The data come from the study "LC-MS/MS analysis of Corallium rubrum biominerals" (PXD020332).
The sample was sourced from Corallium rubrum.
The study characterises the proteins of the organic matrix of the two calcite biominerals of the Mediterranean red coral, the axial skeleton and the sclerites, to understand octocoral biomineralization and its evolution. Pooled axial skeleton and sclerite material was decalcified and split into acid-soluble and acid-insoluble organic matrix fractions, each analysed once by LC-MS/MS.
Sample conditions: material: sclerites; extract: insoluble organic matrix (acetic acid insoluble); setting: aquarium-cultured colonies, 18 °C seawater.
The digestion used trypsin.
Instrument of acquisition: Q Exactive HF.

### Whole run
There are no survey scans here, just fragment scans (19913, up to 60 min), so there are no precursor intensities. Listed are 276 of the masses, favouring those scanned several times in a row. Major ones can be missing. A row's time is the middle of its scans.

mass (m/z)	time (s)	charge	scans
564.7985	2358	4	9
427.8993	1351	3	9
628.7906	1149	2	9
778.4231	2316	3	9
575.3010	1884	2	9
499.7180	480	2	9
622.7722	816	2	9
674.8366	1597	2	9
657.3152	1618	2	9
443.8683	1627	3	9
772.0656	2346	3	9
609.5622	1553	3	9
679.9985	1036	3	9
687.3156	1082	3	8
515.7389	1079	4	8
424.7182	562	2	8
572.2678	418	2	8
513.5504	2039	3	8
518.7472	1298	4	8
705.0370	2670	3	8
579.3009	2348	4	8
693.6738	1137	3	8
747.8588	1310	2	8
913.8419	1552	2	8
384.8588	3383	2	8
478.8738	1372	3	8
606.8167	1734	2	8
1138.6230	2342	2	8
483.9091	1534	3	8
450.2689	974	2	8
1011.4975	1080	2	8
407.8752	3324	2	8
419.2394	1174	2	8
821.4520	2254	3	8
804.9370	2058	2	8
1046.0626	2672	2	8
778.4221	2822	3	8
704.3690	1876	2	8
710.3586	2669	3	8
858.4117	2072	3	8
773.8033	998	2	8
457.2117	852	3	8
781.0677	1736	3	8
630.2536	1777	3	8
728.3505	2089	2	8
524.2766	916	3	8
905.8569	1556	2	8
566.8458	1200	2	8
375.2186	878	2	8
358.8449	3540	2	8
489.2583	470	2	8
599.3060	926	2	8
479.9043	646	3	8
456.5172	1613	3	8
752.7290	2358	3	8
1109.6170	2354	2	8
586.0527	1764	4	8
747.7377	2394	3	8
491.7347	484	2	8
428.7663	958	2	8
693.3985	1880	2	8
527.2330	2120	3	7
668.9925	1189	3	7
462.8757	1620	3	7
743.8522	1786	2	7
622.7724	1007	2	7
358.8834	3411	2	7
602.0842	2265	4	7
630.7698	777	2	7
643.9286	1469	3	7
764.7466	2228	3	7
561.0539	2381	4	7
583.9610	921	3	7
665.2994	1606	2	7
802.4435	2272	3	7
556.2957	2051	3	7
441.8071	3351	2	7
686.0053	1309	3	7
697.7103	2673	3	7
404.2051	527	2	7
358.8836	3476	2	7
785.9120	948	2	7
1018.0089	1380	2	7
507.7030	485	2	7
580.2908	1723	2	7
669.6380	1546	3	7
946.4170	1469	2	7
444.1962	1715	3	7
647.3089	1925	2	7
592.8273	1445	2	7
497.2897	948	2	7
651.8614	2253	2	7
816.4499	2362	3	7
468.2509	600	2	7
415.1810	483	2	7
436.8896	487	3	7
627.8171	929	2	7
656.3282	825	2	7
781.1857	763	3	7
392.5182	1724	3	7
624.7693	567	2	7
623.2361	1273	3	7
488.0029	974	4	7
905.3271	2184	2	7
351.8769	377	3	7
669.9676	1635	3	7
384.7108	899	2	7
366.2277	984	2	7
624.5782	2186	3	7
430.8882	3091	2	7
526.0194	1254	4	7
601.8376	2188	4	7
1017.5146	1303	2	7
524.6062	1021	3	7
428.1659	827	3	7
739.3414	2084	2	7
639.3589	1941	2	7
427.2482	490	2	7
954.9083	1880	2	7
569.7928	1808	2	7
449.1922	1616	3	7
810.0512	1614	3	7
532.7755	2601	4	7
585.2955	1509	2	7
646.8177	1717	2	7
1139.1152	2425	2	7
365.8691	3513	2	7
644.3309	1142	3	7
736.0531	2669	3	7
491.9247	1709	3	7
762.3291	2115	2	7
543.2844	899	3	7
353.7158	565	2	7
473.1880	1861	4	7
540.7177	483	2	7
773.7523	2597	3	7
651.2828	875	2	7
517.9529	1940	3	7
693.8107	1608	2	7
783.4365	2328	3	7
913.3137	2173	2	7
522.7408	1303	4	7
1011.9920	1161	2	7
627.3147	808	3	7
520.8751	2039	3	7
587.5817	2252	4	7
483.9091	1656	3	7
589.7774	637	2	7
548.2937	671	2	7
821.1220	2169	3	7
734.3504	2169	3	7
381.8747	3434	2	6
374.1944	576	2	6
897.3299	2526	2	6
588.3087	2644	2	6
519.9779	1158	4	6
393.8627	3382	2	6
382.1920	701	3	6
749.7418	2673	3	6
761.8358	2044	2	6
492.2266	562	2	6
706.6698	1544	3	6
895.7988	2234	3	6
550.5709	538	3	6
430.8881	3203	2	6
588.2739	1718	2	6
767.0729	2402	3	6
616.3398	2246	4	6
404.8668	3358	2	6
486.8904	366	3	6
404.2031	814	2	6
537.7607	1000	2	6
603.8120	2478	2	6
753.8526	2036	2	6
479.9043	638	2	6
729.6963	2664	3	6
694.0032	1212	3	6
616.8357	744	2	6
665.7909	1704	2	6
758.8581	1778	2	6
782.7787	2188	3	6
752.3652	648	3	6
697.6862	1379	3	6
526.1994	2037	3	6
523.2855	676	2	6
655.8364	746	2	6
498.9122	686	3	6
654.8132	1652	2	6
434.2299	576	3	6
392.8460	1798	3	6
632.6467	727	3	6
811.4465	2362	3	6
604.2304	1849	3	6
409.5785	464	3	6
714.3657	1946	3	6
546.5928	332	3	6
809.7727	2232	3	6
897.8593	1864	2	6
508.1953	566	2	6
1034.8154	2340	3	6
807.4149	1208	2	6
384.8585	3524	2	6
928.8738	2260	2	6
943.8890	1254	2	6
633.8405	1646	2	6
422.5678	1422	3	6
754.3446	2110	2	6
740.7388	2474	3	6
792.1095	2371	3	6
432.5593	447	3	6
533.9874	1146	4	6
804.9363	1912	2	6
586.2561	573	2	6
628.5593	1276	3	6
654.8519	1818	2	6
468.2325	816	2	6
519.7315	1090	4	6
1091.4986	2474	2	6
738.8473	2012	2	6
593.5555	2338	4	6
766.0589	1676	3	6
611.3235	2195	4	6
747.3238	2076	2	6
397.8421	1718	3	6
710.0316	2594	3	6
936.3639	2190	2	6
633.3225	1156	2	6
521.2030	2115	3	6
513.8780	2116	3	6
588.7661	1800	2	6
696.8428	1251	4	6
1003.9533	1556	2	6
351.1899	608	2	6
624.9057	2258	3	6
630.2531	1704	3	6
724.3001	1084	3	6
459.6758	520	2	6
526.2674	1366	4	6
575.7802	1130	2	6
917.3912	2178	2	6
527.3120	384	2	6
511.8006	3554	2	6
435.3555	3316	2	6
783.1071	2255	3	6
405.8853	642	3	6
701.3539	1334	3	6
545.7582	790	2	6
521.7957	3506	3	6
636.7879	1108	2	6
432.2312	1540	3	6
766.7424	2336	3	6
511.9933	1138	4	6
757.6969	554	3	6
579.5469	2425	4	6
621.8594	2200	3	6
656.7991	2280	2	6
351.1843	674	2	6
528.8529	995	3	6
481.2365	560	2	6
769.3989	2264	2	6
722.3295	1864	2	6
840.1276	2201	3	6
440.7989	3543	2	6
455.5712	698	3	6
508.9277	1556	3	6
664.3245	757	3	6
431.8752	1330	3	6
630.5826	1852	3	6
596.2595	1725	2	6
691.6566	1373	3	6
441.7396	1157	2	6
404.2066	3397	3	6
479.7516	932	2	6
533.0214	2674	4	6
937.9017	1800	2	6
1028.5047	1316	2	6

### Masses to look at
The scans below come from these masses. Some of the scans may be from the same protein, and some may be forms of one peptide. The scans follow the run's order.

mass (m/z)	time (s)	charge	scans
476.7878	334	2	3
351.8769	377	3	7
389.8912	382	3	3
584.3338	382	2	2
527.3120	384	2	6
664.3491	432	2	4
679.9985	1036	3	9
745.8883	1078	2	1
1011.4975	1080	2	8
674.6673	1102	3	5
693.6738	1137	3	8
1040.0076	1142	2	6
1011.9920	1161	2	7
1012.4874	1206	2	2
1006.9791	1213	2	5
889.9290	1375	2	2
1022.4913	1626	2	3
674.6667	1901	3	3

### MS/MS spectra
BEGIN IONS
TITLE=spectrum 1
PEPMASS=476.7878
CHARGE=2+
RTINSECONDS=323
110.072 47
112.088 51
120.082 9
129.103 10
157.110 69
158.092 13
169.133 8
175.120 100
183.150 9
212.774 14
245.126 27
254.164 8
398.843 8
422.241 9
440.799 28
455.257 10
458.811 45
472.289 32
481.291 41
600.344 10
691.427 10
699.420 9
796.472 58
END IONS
First choice: RPVQPISR
Certainty: almost certain, 99%
Next best: -
Protein: Scleritin (I1VRM5, Corallium rubrum)
Peaks accounted for:
112.088,imm. R-NH3
157.110,y1-H2O
158.092,y1-NH3
175.120,y1
245.126,y2-NH3
254.164,b2
422.241,internal PVQP
455.257,y4-NH3
472.289,y4
481.291,b4
600.344,y5
691.427,b6
699.420,y6
796.472,y7

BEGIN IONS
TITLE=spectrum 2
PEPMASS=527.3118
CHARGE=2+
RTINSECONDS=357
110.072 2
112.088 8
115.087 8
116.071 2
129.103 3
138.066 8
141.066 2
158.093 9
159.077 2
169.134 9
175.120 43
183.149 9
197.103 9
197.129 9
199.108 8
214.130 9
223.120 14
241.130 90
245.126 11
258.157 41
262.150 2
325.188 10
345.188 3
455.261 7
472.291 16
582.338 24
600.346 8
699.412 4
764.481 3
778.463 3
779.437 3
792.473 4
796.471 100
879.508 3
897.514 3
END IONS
Relative to scan 1, the neutral mass is about 101.05 Da heavier. Shared peaks include that scan's y1, y4, y5, y6 and y7. Moved by the same mass: that scan's b4 to 582.338 (b5 here), b6 to 792.473 (b7 here).
First choice: TRPVQPISR
Certainty: almost certain, 99%
Next best: -
Protein: Scleritin (I1VRM5, Corallium rubrum)
Peaks accounted for:
112.088,imm. R-NH3
158.093,y1-NH3
169.134,internal PV-CO
175.120,y1
197.129,internal PV
241.130,b2-NH3
245.126,y2-NH3
258.157,b2
262.150,y2
325.188,internal PVQ
455.261,y4-NH3
472.291,y4
582.338,b5
600.346,y5
699.412,y6
764.481,a7
778.463,y7-H2O
779.437,y7-NH3
792.473,b7
796.471,y7
879.508,b8

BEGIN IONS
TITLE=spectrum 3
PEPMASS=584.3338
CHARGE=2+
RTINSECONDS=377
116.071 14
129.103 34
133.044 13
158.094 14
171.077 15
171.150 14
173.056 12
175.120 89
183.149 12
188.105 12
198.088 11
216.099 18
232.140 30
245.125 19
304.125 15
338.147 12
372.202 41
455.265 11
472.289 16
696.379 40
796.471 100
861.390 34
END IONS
Relative to scan 2, the neutral mass is about 114.04 Da heavier. The peaks in common include that scan's y1, y4 and y7. Moved by the same mass: scan 2's b2 to 372.202 (b3 here), b5 to 696.379 (b6 here).
First choice: NTRPVQPISR
Certainty: more likely than not, 75%
Next best: other (less likely, 25%)
Protein: Scleritin (I1VRM5, Corallium rubrum), if the peptide is right
Peaks accounted for:
158.094,y1-NH3
175.120,y1
188.105,a2
198.088,b2-H2O
216.099,b2
245.125,y2-NH3
372.202,b3
455.265,y4-NH3
472.289,y4
696.379,b6
796.471,y7

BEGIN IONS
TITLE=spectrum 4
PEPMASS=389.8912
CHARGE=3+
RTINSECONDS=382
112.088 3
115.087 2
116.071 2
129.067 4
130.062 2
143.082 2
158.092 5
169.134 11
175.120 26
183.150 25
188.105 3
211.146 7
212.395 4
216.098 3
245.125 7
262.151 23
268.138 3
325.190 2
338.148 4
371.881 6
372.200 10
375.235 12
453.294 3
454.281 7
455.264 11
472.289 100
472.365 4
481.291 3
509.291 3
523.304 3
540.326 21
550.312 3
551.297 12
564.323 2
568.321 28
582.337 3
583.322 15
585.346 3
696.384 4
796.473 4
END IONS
Against scan 2, this peptide measures about 114.04 Da heavier. Recurring here: scan 2's y1, y2, y4 and y7. Moved by the same mass: scan 2's b2 to 372.200 (b3 here), b5 to 696.384 (b6 here).
First choice: NTRPVQPISR
Certainty: almost certain, 99%
Next best: -
Protein: Scleritin (I1VRM5, Corallium rubrum)
Peaks accounted for:
112.088,imm. R-NH3
158.092,y1-NH3
175.120,y1
183.150,internal PI-CO
188.105,a2
211.146,internal PI
216.098,b2
245.125,y2-NH3
262.151,y2
325.190,internal PVQ
372.200,b3
375.235,y3
454.281,y4-H2O
455.264,y4-NH3
472.289,y4
481.291,internal RPVQ
540.326,a5
550.312,b5-H2O
551.297,b5-NH3
568.321,b5
582.337,y5-H2O
583.322,y5-NH3
696.384,b6
796.473,y7

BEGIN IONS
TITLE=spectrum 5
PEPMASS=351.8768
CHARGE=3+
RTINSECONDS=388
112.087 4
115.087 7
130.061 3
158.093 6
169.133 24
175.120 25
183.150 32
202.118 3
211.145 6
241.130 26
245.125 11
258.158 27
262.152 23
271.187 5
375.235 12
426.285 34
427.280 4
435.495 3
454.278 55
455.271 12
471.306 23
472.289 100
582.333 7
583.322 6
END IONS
The same neutral mass as scan 2, in a different charge state. The peaks in common include that scan's b2, b5, y1, y2 and y4.
First choice: TRPVQPISR
Certainty: almost certain, 99%
Next best: -
Protein: Scleritin (I1VRM5, Corallium rubrum)
Peaks accounted for:
112.087,imm. R-NH3
158.093,y1-NH3
175.120,y1
183.150,internal PI-CO
211.145,internal PI
241.130,b2-NH3
245.125,y2-NH3
258.158,b2
262.152,y2
375.235,y3
426.285,a4
454.278,b4
472.289,y4
582.333,b5
583.322,y5-NH3

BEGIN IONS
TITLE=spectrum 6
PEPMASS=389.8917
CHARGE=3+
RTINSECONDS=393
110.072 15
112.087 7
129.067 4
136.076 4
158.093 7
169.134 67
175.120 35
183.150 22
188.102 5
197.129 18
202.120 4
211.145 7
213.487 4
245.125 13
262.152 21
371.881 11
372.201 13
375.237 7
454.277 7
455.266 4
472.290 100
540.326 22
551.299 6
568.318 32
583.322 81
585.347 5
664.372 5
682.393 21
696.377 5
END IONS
The same precursor as scan 4 and at about the same time. Shared peaks include that scan's b3, b5, b6, y1, y2, y3 and y4.
First choice: NTRPVQPISR
Certainty: almost certain, 99%
Next best: -
Protein: Scleritin (I1VRM5, Corallium rubrum)
Peaks accounted for:
112.087,imm. R-NH3
158.093,y1-NH3
169.134,internal PV-CO
175.120,y1
183.150,internal PI-CO
188.102,a2
197.129,internal PV
211.145,internal PI
245.125,y2-NH3
262.152,y2
372.201,b3
375.237,y3
454.277,y4-H2O
455.266,y4-NH3
472.290,y4
540.326,a5
551.299,b5-NH3
568.318,b5
583.322,y5-NH3
682.393,y6-NH3
696.377,b6

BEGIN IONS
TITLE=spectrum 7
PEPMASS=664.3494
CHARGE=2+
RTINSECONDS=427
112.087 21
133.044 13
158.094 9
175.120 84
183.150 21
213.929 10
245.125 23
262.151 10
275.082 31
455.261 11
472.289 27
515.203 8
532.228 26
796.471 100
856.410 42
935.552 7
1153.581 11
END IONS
Against scan 6, the neutral mass is about 160.03 Da heavier. Recurring here: that scan's y1, y2 and y4. Shifted by that mass: that scan's b3 to 532.228 (b4 here), b6 to 856.410 (b7 here).
First choice: C(+57.02)NTRPVQPISR
Certainty: almost certain, 99%
Next best: -
Protein: Scleritin (I1VRM5, Corallium rubrum)
Peaks accounted for:
112.087,imm. R-NH3
133.044,a1
158.094,y1-NH3
175.120,y1
245.125,y2-NH3
262.151,y2
275.082,b2
455.261,y4-NH3
472.289,y4
515.203,b4-NH3
532.228,b4
796.471,y7
856.410,b7
935.552,y8-NH3
1153.581,b10

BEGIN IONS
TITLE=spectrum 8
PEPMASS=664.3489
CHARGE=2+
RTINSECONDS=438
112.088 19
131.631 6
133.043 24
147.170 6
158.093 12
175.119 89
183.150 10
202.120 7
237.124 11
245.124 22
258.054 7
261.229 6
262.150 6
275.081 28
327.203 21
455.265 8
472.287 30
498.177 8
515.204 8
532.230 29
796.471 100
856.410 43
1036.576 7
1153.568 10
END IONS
The same precursor as scan 7 and at about the same time. The peaks in common include scan 7's b2, b4, b7, b10, y1, y2, y4 and y7.
First choice: C(+57.02)NTRPVQPISR
Certainty: almost certain, 99%
Next best: -
Protein: Scleritin (I1VRM5, Corallium rubrum)
Peaks accounted for:
112.088,imm. R-NH3
133.043,a1
158.093,y1-NH3
175.119,y1
245.124,y2-NH3
258.054,b2-NH3
262.150,y2
275.081,b2
455.265,y4-NH3
472.287,y4
515.204,b4-NH3
532.230,b4
796.471,y7
856.410,b7
1153.568,b10

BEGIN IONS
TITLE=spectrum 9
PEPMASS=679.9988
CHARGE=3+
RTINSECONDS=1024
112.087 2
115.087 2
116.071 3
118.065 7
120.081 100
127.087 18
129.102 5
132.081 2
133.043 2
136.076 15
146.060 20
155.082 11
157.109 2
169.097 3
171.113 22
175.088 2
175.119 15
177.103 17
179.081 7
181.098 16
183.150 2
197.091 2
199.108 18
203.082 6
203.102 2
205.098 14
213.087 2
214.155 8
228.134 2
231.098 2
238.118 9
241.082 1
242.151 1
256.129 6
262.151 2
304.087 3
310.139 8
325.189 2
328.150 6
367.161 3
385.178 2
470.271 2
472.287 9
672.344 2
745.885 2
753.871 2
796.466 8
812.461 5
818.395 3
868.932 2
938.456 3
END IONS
Compared with scan 7, this peptide measures about 710.29 Da heavier. Shared peaks include scan 7's y1, y2 and y4.
First choice: FGPTEYC(+57.02)NTRP(+15.99)VQPISR
Certainty: more likely than not, 65%
Next best: other (less likely, 35%)
Protein: Scleritin (I1VRM5, Corallium rubrum), if the peptide is right
Peaks accounted for:
112.087,imm. R-NH3
120.081,imm. F
127.087,internal GP-CO
133.043,imm. C(cam)
136.076,imm. Y
155.082,internal GP
157.109,y1-H2O
171.113,internal PT-CO
175.119,y1
177.103,a2
181.098,internal PT-H2O
199.108,internal PT
203.102,internal TE-CO
205.098,b2
213.087,internal TE-H2O
228.134,y4-NH3²⁺
231.098,internal TE
238.118,internal GPT-H2O
256.129,internal GPT
262.151,y2
310.139,internal PTE-H2O
325.189,internal VQP
328.150,internal PTE
470.271,internal TRP(+15.99)V
472.287,y4
672.344,y11²⁺
753.871,y12²⁺
812.461,y7
818.395,y13²⁺

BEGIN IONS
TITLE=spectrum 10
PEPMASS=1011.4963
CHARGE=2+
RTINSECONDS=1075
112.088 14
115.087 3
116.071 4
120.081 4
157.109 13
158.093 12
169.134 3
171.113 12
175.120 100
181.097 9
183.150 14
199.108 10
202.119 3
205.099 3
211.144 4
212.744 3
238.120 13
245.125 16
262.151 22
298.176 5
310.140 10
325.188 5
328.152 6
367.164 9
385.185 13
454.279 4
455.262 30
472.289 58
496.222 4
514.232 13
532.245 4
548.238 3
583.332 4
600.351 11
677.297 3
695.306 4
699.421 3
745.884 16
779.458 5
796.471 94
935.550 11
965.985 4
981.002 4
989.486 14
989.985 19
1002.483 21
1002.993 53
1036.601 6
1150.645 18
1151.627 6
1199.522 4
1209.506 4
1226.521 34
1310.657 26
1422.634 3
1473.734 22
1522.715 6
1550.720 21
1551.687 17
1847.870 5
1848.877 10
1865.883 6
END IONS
Against scan 7, the neutral mass is about 694.29 Da heavier. Recurring here: that scan's y1, y2, y4 and y7. Moved by the same mass: that scan's b4 to 1226.521 (b10 here), b7 to 1550.720 (b13 here), b10 to 1847.870 (b16 here).
First choice: FGPTEYC(+57.02)NTRPVQPISR
Certainty: almost certain, 99%
Next best: -
Protein: Scleritin (I1VRM5, Corallium rubrum)
Peaks accounted for:
112.088,imm. R-NH3
120.081,imm. F
157.109,y1-H2O
158.093,y1-NH3
171.113,internal PT-CO
175.120,y1
181.097,internal PT-H2O
183.150,internal PI-CO
199.108,internal PT
205.099,b2
211.144,internal PI
245.125,y2-NH3
262.151,y2
298.176,internal PIS
310.140,internal PTE-H2O
325.188,internal PVQ
328.152,internal PTE
385.185,b4-H2O
454.279,y4-H2O
455.262,y4-NH3
472.289,y4
514.232,b5-H2O
532.245,b5
600.351,y5
677.297,b6-H2O
695.306,b6
699.421,y6
745.884,y12²⁺
796.471,y7
935.550,y8-NH3
1002.483,precursor-H2O²⁺
1002.993,precursor-NH3²⁺
1036.601,y9-NH3
1150.645,y10-NH3
1209.506,b10-NH3
1226.521,b10
1310.657,y11-NH3
1422.634,b12
1473.734,y12-NH3
1522.715,a13
1550.720,b13
1847.870,b16
1848.877,b16 iso1

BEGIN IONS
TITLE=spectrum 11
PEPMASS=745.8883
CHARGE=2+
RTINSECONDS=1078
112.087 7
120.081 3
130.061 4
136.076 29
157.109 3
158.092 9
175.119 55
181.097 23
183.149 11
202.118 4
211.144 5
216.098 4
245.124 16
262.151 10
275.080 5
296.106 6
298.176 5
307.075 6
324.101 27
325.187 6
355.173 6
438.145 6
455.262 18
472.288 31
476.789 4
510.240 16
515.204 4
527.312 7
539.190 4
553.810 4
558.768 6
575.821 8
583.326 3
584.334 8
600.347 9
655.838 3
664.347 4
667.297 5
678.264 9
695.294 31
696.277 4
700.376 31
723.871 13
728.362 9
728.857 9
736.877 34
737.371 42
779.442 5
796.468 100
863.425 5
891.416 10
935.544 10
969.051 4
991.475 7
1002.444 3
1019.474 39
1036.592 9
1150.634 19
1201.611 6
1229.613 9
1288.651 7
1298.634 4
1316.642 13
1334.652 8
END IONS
Against scan 7, the neutral mass is about 163.08 Da heavier. Recurring here: that scan's y1, y2, y4 and y7. Moved by the same mass: that scan's b4 to 695.294 (b5 here), b7 to 1019.474 (b8 here), b10 to 1316.642 (b11 here).
First choice: YC(+57.02)NTRPVQPISR
Certainty: highly likely, 90%
Next best: -
Protein: Scleritin (I1VRM5, Corallium rubrum)
Peaks accounted for:
112.087,imm. R-NH3
136.076,imm. Y
157.109,y1-H2O
158.092,y1-NH3
175.119,y1
183.149,internal PI-CO
211.144,internal PI
216.098,internal NT
245.124,y2-NH3
262.151,y2
275.080,internal C(+57.02)N
296.106,a2
298.176,internal PIS
324.101,b2
325.187,internal PVQ
438.145,b3
455.262,y4-NH3
472.288,y4
476.789,y8²⁺
510.240,b8²⁺
527.312,y9²⁺
539.190,b4
558.768,b9²⁺
575.821,y10-NH3²⁺
583.326,y5-NH3
584.334,y10²⁺
600.347,y5
655.838,y11-NH3²⁺
664.347,y11²⁺
667.297,a5
678.264,b5-NH3
695.294,b5
736.877,precursor-H2O²⁺
737.371,precursor-NH3²⁺
779.442,y7-NH3
796.468,y7
863.425,a7
891.416,b7
935.544,y8-NH3
991.475,a8
1002.444,b8-NH3
1019.474,b8
1036.592,y9-NH3
1150.634,y10-NH3
1201.611,a10
1229.613,b10
1288.651,a11
1298.634,b11-H2O
1316.642,b11

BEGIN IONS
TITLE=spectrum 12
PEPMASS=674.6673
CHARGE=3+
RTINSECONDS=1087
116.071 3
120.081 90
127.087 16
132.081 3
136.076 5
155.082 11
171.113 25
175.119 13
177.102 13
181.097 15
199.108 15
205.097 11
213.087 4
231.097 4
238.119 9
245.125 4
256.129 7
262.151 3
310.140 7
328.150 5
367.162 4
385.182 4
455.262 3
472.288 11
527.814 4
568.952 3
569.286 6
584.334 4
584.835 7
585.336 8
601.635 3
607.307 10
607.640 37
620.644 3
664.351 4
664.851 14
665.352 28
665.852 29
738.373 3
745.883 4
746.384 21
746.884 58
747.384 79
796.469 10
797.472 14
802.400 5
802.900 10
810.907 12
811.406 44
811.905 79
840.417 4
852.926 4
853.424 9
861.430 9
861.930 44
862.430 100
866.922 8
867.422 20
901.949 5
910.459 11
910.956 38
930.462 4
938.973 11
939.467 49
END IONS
Same neutral mass as scan 10, in a different charge state and at about the same time. Recurring here: that scan's b2, y1, y2, y4, y7 and y12²⁺.
First choice: FGPTEYC(+57.02)NTRPVQPISR
Certainty: almost certain, 99%
Next best: -
Protein: Scleritin (I1VRM5, Corallium rubrum)
Peaks accounted for:
120.081,imm. F
136.076,imm. Y
175.119,y1
177.102,a2
205.097,b2
245.125,y2-NH3
262.151,y2
455.262,y4-NH3
472.288,y4
584.334,y10²⁺
664.351,y11²⁺
745.883,y12²⁺
796.469,y7

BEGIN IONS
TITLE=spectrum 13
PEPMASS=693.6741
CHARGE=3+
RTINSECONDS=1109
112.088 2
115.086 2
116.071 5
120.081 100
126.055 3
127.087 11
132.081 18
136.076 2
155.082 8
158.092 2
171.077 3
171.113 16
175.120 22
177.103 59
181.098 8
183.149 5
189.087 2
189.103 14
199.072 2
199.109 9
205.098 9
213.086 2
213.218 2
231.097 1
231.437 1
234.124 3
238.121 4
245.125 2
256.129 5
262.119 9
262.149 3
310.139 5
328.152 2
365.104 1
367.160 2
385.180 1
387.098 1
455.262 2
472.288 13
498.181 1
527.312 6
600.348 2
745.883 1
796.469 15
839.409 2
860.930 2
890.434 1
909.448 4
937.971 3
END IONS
Relative to scan 12, the neutral mass is about 57.02 Da heavier. The peaks in common include scan 12's y1, y2, y4, y7 and y12²⁺. Shifted by that mass: scan 12's b2 to 262.119.
First choice: (+57.02)-FGPTEYC(+57.02)NTRPVQPISR
Certainty: highly likely, 85%
Next best: other (less likely, 15%)
Protein: Scleritin (I1VRM5, Corallium rubrum)
Peaks accounted for:
112.088,imm. R-NH3
120.081,imm. F
127.087,internal GP-CO
136.076,imm. Y
155.082,internal GP
158.092,y1-NH3
171.113,internal PT-CO
175.120,y1
177.103,a1
181.098,internal PT-H2O
199.109,internal PT
205.098,b1
213.086,internal TE-H2O
231.097,internal TE
234.124,a2
238.121,internal GPT-H2O
245.125,y2-NH3
256.129,internal GPT
262.119,b2
262.149,y2
310.139,internal PTE-H2O
328.152,internal PTE
455.262,y4-NH3
472.288,y4
527.312,y9²⁺
600.348,y5
745.883,y12²⁺
796.469,y7
860.930,y14²⁺
909.448,b15²⁺
937.971,y16²⁺

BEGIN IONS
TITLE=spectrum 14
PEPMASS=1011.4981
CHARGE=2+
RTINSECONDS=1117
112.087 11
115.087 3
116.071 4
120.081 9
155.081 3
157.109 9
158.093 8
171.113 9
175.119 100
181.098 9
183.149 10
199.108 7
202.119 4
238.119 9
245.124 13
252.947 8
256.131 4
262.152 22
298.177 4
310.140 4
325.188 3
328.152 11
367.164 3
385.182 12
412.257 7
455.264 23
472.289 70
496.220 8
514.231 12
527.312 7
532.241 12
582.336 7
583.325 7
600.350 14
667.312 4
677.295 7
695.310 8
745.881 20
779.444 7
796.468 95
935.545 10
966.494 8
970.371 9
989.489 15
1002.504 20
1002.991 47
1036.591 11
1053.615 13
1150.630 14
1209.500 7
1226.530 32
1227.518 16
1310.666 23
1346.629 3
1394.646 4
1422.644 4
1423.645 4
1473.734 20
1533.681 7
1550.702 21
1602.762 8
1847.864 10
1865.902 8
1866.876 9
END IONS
The same neutral mass as scan 12, in a different charge state. Shared peaks include that scan's y1, y2, y4, y7 and y12²⁺.
First choice: FGPTEYC(+57.02)NTRPVQPISR
Certainty: almost certain, 99%
Next best: -
Protein: Scleritin (I1VRM5, Corallium rubrum)
Peaks accounted for:
112.087,imm. R-NH3
120.081,imm. F
155.081,internal GP
157.109,y1-H2O
158.093,y1-NH3
171.113,internal PT-CO
175.119,y1
181.098,internal PT-H2O
199.108,internal PT
238.119,internal GPT-H2O
245.124,y2-NH3
256.131,internal GPT
262.152,y2
298.177,internal PIS
310.140,internal PTE-H2O
325.188,internal PVQ
328.152,internal PTE
455.264,y4-NH3
472.289,y4
514.231,b5-H2O
527.312,y9²⁺
532.241,b5
582.336,y5-H2O
583.325,y5-NH3
600.350,y5
667.312,a6
677.295,b6-H2O
695.310,b6
745.881,y12²⁺
779.444,y7-NH3
796.468,y7
935.545,y8-NH3
1002.504,precursor-H2O²⁺
1002.991,precursor-NH3²⁺
1036.591,y9-NH3
1053.615,y9
1150.630,y10-NH3
1209.500,b10-NH3
1226.530,b10
1310.666,y11-NH3
1394.646,a12
1422.644,b12
1423.645,b12 iso1
1473.734,y12-NH3
1533.681,b13-NH3
1550.702,b13
1602.762,y13-NH3
1847.864,b16

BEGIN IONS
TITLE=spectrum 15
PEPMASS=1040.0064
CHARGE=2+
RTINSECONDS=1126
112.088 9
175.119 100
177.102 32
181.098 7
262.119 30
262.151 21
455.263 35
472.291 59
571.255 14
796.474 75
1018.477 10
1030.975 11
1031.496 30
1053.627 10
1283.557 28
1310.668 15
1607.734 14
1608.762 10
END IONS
First choice: (+57.02)-FGPTEYC(+57.02)NTRPVQPISR
Certainty: about even, 40%
Next best: other (about even, 60%)
Protein: Scleritin (I1VRM5, Corallium rubrum), if the peptide is right
Peaks accounted for:
112.088,imm. R-NH3
175.119,y1
177.102,a1
262.119,b2
262.151,y2
455.263,y4-NH3
472.291,y4
571.255,b5-H2O
796.474,y7
1031.496,precursor-NH3²⁺
1053.627,y9
1283.557,b10
1310.668,y11-NH3
1607.734,b13

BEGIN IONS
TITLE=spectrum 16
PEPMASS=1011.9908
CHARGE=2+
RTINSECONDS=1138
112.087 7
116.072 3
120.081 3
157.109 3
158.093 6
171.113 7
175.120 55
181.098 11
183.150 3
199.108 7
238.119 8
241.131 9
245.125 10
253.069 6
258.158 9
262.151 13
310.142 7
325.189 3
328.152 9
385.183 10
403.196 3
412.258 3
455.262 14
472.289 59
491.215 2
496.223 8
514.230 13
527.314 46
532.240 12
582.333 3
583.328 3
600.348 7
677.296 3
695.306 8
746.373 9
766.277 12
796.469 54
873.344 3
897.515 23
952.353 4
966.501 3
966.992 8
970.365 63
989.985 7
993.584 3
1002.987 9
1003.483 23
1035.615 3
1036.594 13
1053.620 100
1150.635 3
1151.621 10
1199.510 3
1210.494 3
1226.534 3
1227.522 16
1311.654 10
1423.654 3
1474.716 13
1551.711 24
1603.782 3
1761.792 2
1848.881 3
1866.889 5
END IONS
Relative to scan 14, this peptide measures about 0.99 Da heavier. The peaks in common include scan 14's b6, y1, y2, y4, y5, y7, y9 and y9²⁺. Shifted by that mass, divided by the ion's charge: scan 14's b10 to 1227.522, b12 to 1423.654, b13 to 1551.711, b16 to 1848.881, y12²⁺ to 746.373.
First choice: FGPTEYC(+57.02)N(+0.98)TRPVQPISR
Certainty: almost certain, 99%
Next best: -
Protein: Scleritin (I1VRM5, Corallium rubrum)
Peaks accounted for:
112.087,imm. R-NH3
120.081,imm. F
157.109,y1-H2O
158.093,y1-NH3
171.113,internal PT-CO
175.120,y1
181.098,internal PT-H2O
199.108,internal PT
245.125,y2-NH3
258.158,internal TR
262.151,y2
310.142,internal PTE-H2O
325.189,internal PVQ
328.152,internal PTE
385.183,b4-H2O
403.196,b4
455.262,y4-NH3
472.289,y4
491.215,internal PTEY
514.230,b5-H2O
527.314,y9²⁺
532.240,b5
582.333,y5-H2O
583.328,y5-NH3
600.348,y5
677.296,b6-H2O
695.306,b6
746.373,y12²⁺
766.277,internal PTEYC(+57.02)N(+0.98)
796.469,y7
952.353,b8-H2O
970.365,b8
1002.987,precursor-H2O²⁺
1003.483,precursor-NH3²⁺
1035.615,y9-H2O
1036.594,y9-NH3
1053.620,y9
1150.635,y10-H2O
1151.621,y10-NH3
1210.494,b10-NH3
1227.522,b10
1311.654,y11-NH3
1423.654,b12
1474.716,y12-NH3
1551.711,b13
1603.782,y13-NH3
1848.881,b16

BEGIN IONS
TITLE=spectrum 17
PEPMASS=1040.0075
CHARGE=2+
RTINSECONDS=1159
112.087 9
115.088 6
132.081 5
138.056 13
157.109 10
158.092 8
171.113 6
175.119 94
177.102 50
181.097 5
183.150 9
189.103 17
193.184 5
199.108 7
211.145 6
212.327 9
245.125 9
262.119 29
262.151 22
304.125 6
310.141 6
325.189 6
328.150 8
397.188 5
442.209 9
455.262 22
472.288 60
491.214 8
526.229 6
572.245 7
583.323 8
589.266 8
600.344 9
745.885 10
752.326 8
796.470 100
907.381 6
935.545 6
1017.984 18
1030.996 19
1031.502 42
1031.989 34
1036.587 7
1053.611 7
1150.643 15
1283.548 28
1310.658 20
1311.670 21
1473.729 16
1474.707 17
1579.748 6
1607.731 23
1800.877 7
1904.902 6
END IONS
Same neutral mass as scan 13, at another charge. Shared peaks include that scan's b2, y1, y2, y4, y5, y7 and y12²⁺.
First choice: (+57.02)-FGPTEYC(+57.02)NTRPVQPISR
Certainty: more likely than not, 70%
Next best: other (less likely, 30%)
Protein: Scleritin (I1VRM5, Corallium rubrum), if the peptide is right
Peaks accounted for:
112.087,imm. R-NH3
157.109,y1-H2O
158.092,y1-NH3
171.113,internal PT-CO
175.119,y1
177.102,a1
181.097,internal PT-H2O
183.150,internal PI-CO
199.108,internal PT
211.145,internal PI
245.125,y2-NH3
262.119,b2
262.151,y2
310.141,internal PTE-H2O
325.189,internal PVQ
328.150,internal PTE
442.209,b4-H2O
455.262,y4-NH3
472.288,y4
491.214,internal PTEY
583.323,y5-NH3
589.266,b5
600.344,y5
745.885,y12²⁺
752.326,b6
796.470,y7
935.545,y8-NH3
1030.996,precursor-H2O²⁺
1031.502,precursor-NH3²⁺
1036.587,y9-NH3
1053.611,y9
1150.643,y10-NH3
1283.548,b10
1310.658,y11-NH3
1311.670,y11-NH3 iso1
1473.729,y12-NH3
1607.731,b13
1800.877,y15-NH3
1904.902,b16

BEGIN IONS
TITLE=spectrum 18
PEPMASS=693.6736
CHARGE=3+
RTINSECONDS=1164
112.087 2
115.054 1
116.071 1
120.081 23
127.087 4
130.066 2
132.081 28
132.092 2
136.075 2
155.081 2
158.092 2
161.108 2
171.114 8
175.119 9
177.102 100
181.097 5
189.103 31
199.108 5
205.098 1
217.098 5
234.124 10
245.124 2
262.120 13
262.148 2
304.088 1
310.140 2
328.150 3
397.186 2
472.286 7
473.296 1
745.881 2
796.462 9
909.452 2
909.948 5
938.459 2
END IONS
First choice: (+57.02)-FGPTEYC(+57.02)NTRPVQPISR
Certainty: about even, 40%
Next best: other (about even, 60%)
Protein: Scleritin (I1VRM5, Corallium rubrum), if the peptide is right
Peaks accounted for:
112.087,imm. R-NH3
120.081,imm. F
127.087,internal GP-CO
136.075,imm. Y
155.081,internal GP
158.092,y1-NH3
171.114,internal PT-CO
175.119,y1
177.102,a1
181.097,internal PT-H2O
199.108,internal PT
205.098,b1
234.124,a2
245.124,y2-NH3
262.120,b2
262.148,y2
310.140,internal PTE-H2O
328.150,internal PTE
472.286,y4
745.881,y12²⁺
796.462,y7
909.452,b15²⁺

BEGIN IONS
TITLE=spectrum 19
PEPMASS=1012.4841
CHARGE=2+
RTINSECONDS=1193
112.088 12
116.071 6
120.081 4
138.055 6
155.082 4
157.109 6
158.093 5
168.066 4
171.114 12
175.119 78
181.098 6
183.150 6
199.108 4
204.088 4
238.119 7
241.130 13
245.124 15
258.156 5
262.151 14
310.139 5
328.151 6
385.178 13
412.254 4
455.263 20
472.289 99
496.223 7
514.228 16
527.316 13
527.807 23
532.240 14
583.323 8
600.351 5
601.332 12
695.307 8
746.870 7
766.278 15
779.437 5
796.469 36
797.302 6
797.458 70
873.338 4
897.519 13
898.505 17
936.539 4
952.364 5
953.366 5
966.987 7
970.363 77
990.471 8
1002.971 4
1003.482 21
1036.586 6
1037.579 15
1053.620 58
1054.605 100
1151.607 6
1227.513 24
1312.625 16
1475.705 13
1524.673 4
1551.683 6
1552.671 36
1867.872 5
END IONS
Relative to scan 16, this peptide measures about 0.99 Da heavier. Recurring here: that scan's b5, b6, b8, b10, y1, y2 and y4. Shifted by that mass, divided by the ion's charge: scan 16's b13 to 1552.671, y5 to 601.332, y7 to 797.458, y9 to 1054.605, y9²⁺ to 527.807.
First choice: FGPTEYC(+57.02)N(+0.98)TRPVQ(+0.98)PISR
Certainty: almost certain, 99%
Next best: -
Protein: Scleritin (I1VRM5, Corallium rubrum)
Peaks accounted for:
112.088,imm. R-NH3
120.081,imm. F
155.082,internal GP
157.109,y1-H2O
158.093,y1-NH3
171.114,internal PT-CO
175.119,y1
181.098,internal PT-H2O
199.108,internal PT
245.124,y2-NH3
258.156,internal TR
262.151,y2
310.139,internal PTE-H2O
328.151,internal PTE
455.263,y4-NH3
472.289,y4
514.228,b5-H2O
527.807,y9²⁺
532.240,b5
583.323,y5-H2O
601.332,y5
695.307,b6
746.870,y12²⁺
766.278,internal PTEYC(+57.02)N(+0.98)
779.437,y7-H2O
797.458,y7
936.539,y8-NH3
952.364,b8-H2O
953.366,b8-H2O iso1
970.363,b8
1003.482,precursor-H2O²⁺
1036.586,y9-H2O
1037.579,y9-NH3
1054.605,y9
1151.607,y10-H2O
1227.513,b10
1312.625,y11-NH3
1475.705,y12-NH3
1552.671,b13

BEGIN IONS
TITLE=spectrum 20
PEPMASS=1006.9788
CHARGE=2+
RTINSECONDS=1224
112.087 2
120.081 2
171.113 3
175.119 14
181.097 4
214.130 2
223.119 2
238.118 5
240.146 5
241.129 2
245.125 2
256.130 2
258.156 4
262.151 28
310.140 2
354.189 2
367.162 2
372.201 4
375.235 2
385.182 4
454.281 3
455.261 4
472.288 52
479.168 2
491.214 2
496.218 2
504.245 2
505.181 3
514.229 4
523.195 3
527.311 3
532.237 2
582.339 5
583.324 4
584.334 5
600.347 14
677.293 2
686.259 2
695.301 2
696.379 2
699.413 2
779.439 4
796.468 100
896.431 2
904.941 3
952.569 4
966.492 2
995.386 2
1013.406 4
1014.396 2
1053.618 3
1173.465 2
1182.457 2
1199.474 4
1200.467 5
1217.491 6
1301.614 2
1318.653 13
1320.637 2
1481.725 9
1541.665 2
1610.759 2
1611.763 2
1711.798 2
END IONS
Relative to scan 10, this peptide measures about 9.04 Da lighter. Shared peaks include that scan's b5, b6, y1, y2, y4, y5, y6 and y7. Moved by the same mass: that scan's b10 to 1217.491, b13 to 1541.665.
First choice: FGPTEYC(+47.98)NTRPVQPISR
Certainty: highly likely, 90%
Next best: -
Protein: Scleritin (I1VRM5, Corallium rubrum)
Peaks accounted for:
112.087,imm. R-NH3
120.081,imm. F
175.119,y1
238.118,internal GPT-H2O
240.146,internal TR-H2O
245.125,y2-NH3
256.130,internal GPT
258.156,internal TR
262.151,y2
354.189,internal NTR-H2O
372.201,internal NTR
375.235,y3
454.281,y4-H2O
455.261,y4-NH3
472.288,y4
491.214,internal PTEY
504.245,a5
514.229,b5-H2O
523.195,internal C(+47.98)NTR
527.311,y9²⁺
532.237,b5
582.339,y5-H2O
583.324,y5-NH3
584.334,y10²⁺
600.347,y5
677.293,b6-H2O
695.301,b6
699.413,y6
779.439,y7-NH3
796.468,y7
904.941,y15²⁺
952.569,y8
1053.618,y9
1199.474,b10-H2O
1200.467,b10-NH3
1217.491,b10
1318.653,y11
1481.725,y12
1541.665,b13
1610.759,y13
1611.763,y13 iso1
1711.798,y14

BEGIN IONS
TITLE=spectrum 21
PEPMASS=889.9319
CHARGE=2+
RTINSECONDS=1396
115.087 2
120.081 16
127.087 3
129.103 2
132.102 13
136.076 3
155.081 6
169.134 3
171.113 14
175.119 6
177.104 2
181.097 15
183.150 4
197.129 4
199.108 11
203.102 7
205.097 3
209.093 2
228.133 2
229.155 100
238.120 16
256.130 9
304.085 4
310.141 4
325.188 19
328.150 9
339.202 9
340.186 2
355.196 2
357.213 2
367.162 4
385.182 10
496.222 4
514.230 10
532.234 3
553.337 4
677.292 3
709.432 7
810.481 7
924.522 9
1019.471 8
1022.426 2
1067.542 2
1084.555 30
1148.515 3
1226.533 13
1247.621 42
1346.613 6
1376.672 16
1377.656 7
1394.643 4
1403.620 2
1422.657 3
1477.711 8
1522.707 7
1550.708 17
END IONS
Against scan 10, this peptide measures about 243.13 Da lighter. Recurring here: scan 10's b2, b5, b10, b12 and b13. Moved by the same mass: that scan's y4 to 229.155 (y2 here), y5 to 357.213 (y3 here), y7 to 553.337 (y5 here).
First choice: FGPTEYC(+57.02)NTRPVQPI
Certainty: almost certain, 99%
Next best: -
Protein: Scleritin (I1VRM5, Corallium rubrum)
Peaks accounted for:
120.081,imm. F
127.087,internal GP-CO
132.102,y1
136.076,imm. Y
155.081,internal GP
169.134,internal PV-CO
171.113,internal PT-CO
177.104,a2
181.097,internal PT-H2O
197.129,internal PV
199.108,internal PT
205.097,b2
228.133,internal VQ
229.155,y2
238.120,internal GPT-H2O
256.130,internal GPT
310.141,internal PTE-H2O
325.188,internal PVQ
328.150,internal PTE
339.202,y3-H2O
340.186,y3-NH3
357.213,y3
385.182,b4-H2O
514.230,b5-H2O
532.234,b5
553.337,y5
677.292,b6-H2O
709.432,y6
810.481,y7
924.522,y8
1067.542,y9-NH3
1084.555,y9
1226.533,b10
1247.621,y10
1376.672,y11
1422.657,b12
1477.711,y12
1522.707,a13
1550.708,b13

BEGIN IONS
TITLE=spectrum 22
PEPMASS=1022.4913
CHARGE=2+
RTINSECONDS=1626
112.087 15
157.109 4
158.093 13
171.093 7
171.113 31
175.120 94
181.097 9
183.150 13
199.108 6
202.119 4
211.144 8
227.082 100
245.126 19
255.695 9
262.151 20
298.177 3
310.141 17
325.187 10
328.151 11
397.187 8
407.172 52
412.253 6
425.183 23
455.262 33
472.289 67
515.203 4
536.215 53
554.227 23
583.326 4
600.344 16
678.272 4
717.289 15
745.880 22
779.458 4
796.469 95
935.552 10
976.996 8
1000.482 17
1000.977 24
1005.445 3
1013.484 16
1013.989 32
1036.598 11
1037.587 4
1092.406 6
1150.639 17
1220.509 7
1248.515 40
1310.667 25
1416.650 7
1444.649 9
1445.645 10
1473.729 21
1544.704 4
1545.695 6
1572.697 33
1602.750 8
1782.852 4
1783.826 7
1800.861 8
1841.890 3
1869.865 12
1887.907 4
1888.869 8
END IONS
First choice: not identified

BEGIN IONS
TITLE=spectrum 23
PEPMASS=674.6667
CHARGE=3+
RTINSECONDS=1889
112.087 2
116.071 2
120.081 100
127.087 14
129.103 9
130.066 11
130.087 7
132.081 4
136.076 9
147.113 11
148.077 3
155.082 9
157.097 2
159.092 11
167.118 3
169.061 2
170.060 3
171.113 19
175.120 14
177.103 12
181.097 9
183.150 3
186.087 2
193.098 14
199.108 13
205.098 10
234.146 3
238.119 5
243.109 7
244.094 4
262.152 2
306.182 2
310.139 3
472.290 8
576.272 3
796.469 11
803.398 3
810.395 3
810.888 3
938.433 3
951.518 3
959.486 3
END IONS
The same neutral mass as scan 10, in a different charge state, but 14 min later. Shared peaks include that scan's b2, y1, y2, y4 and y7.
First choice: FGPTEYC(+57.02)NTRPVQPISR
Certainty: highly likely, 90%
Next best: -
Protein: Scleritin (I1VRM5, Corallium rubrum)
Peaks accounted for:
112.087,imm. R-NH3
120.081,imm. F
127.087,internal GP-CO
136.076,imm. Y
155.082,internal GP
171.113,internal PT-CO
175.120,y1
177.103,a2
181.097,internal PT-H2O
199.108,internal PT
205.098,b2
262.152,y2
472.290,y4
796.469,y7

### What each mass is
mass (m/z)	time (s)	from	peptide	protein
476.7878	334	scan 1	RPVQPISR	Scleritin (I1VRM5)
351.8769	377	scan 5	TRPVQPISR	Scleritin (I1VRM5)
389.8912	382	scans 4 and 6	NTRPVQPISR	Scleritin (I1VRM5)
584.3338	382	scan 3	NTRPVQPISR (uncertain)	Scleritin (I1VRM5), if the peptide is right
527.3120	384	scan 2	TRPVQPISR	Scleritin (I1VRM5)
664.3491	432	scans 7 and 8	C(+57.02)NTRPVQPISR	Scleritin (I1VRM5)
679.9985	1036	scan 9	FGPTEYC(+57.02)NTRP(+15.99)VQPISR (uncertain)	Scleritin (I1VRM5), if the peptide is right
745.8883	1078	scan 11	YC(+57.02)NTRPVQPISR	Scleritin (I1VRM5)
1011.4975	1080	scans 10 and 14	FGPTEYC(+57.02)NTRPVQPISR	Scleritin (I1VRM5)
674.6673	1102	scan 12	FGPTEYC(+57.02)NTRPVQPISR	Scleritin (I1VRM5)
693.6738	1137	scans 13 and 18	(+57.02)-FGPTEYC(+57.02)NTRPVQPISR	Scleritin (I1VRM5)
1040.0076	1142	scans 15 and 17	(+57.02)-FGPTEYC(+57.02)NTRPVQPISR (uncertain)	Scleritin (I1VRM5), if the peptide is right
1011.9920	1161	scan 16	FGPTEYC(+57.02)N(+0.98)TRPVQPISR	Scleritin (I1VRM5)
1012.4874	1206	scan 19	FGPTEYC(+57.02)N(+0.98)TRPVQ(+0.98)PISR	Scleritin (I1VRM5)
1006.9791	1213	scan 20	FGPTEYC(+47.98)NTRPVQPISR	Scleritin (I1VRM5)
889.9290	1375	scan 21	FGPTEYC(+57.02)NTRPVQPI	Scleritin (I1VRM5)
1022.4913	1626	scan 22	unassigned	-
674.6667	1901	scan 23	FGPTEYC(+57.02)NTRPVQPISR	Scleritin (I1VRM5)

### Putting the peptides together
- Scans 1, 2, 4, 5, 6, 7, 8, 10, 11, 12, 13, 14, 16, 19, 20, 21 and 23: 7 peptides of Scleritin (I1VRM5, Corallium rubrum). These scans cover residues 124-140 of its 155 residues. Scans 3, 9, 15, 17 and 18 may belong here too.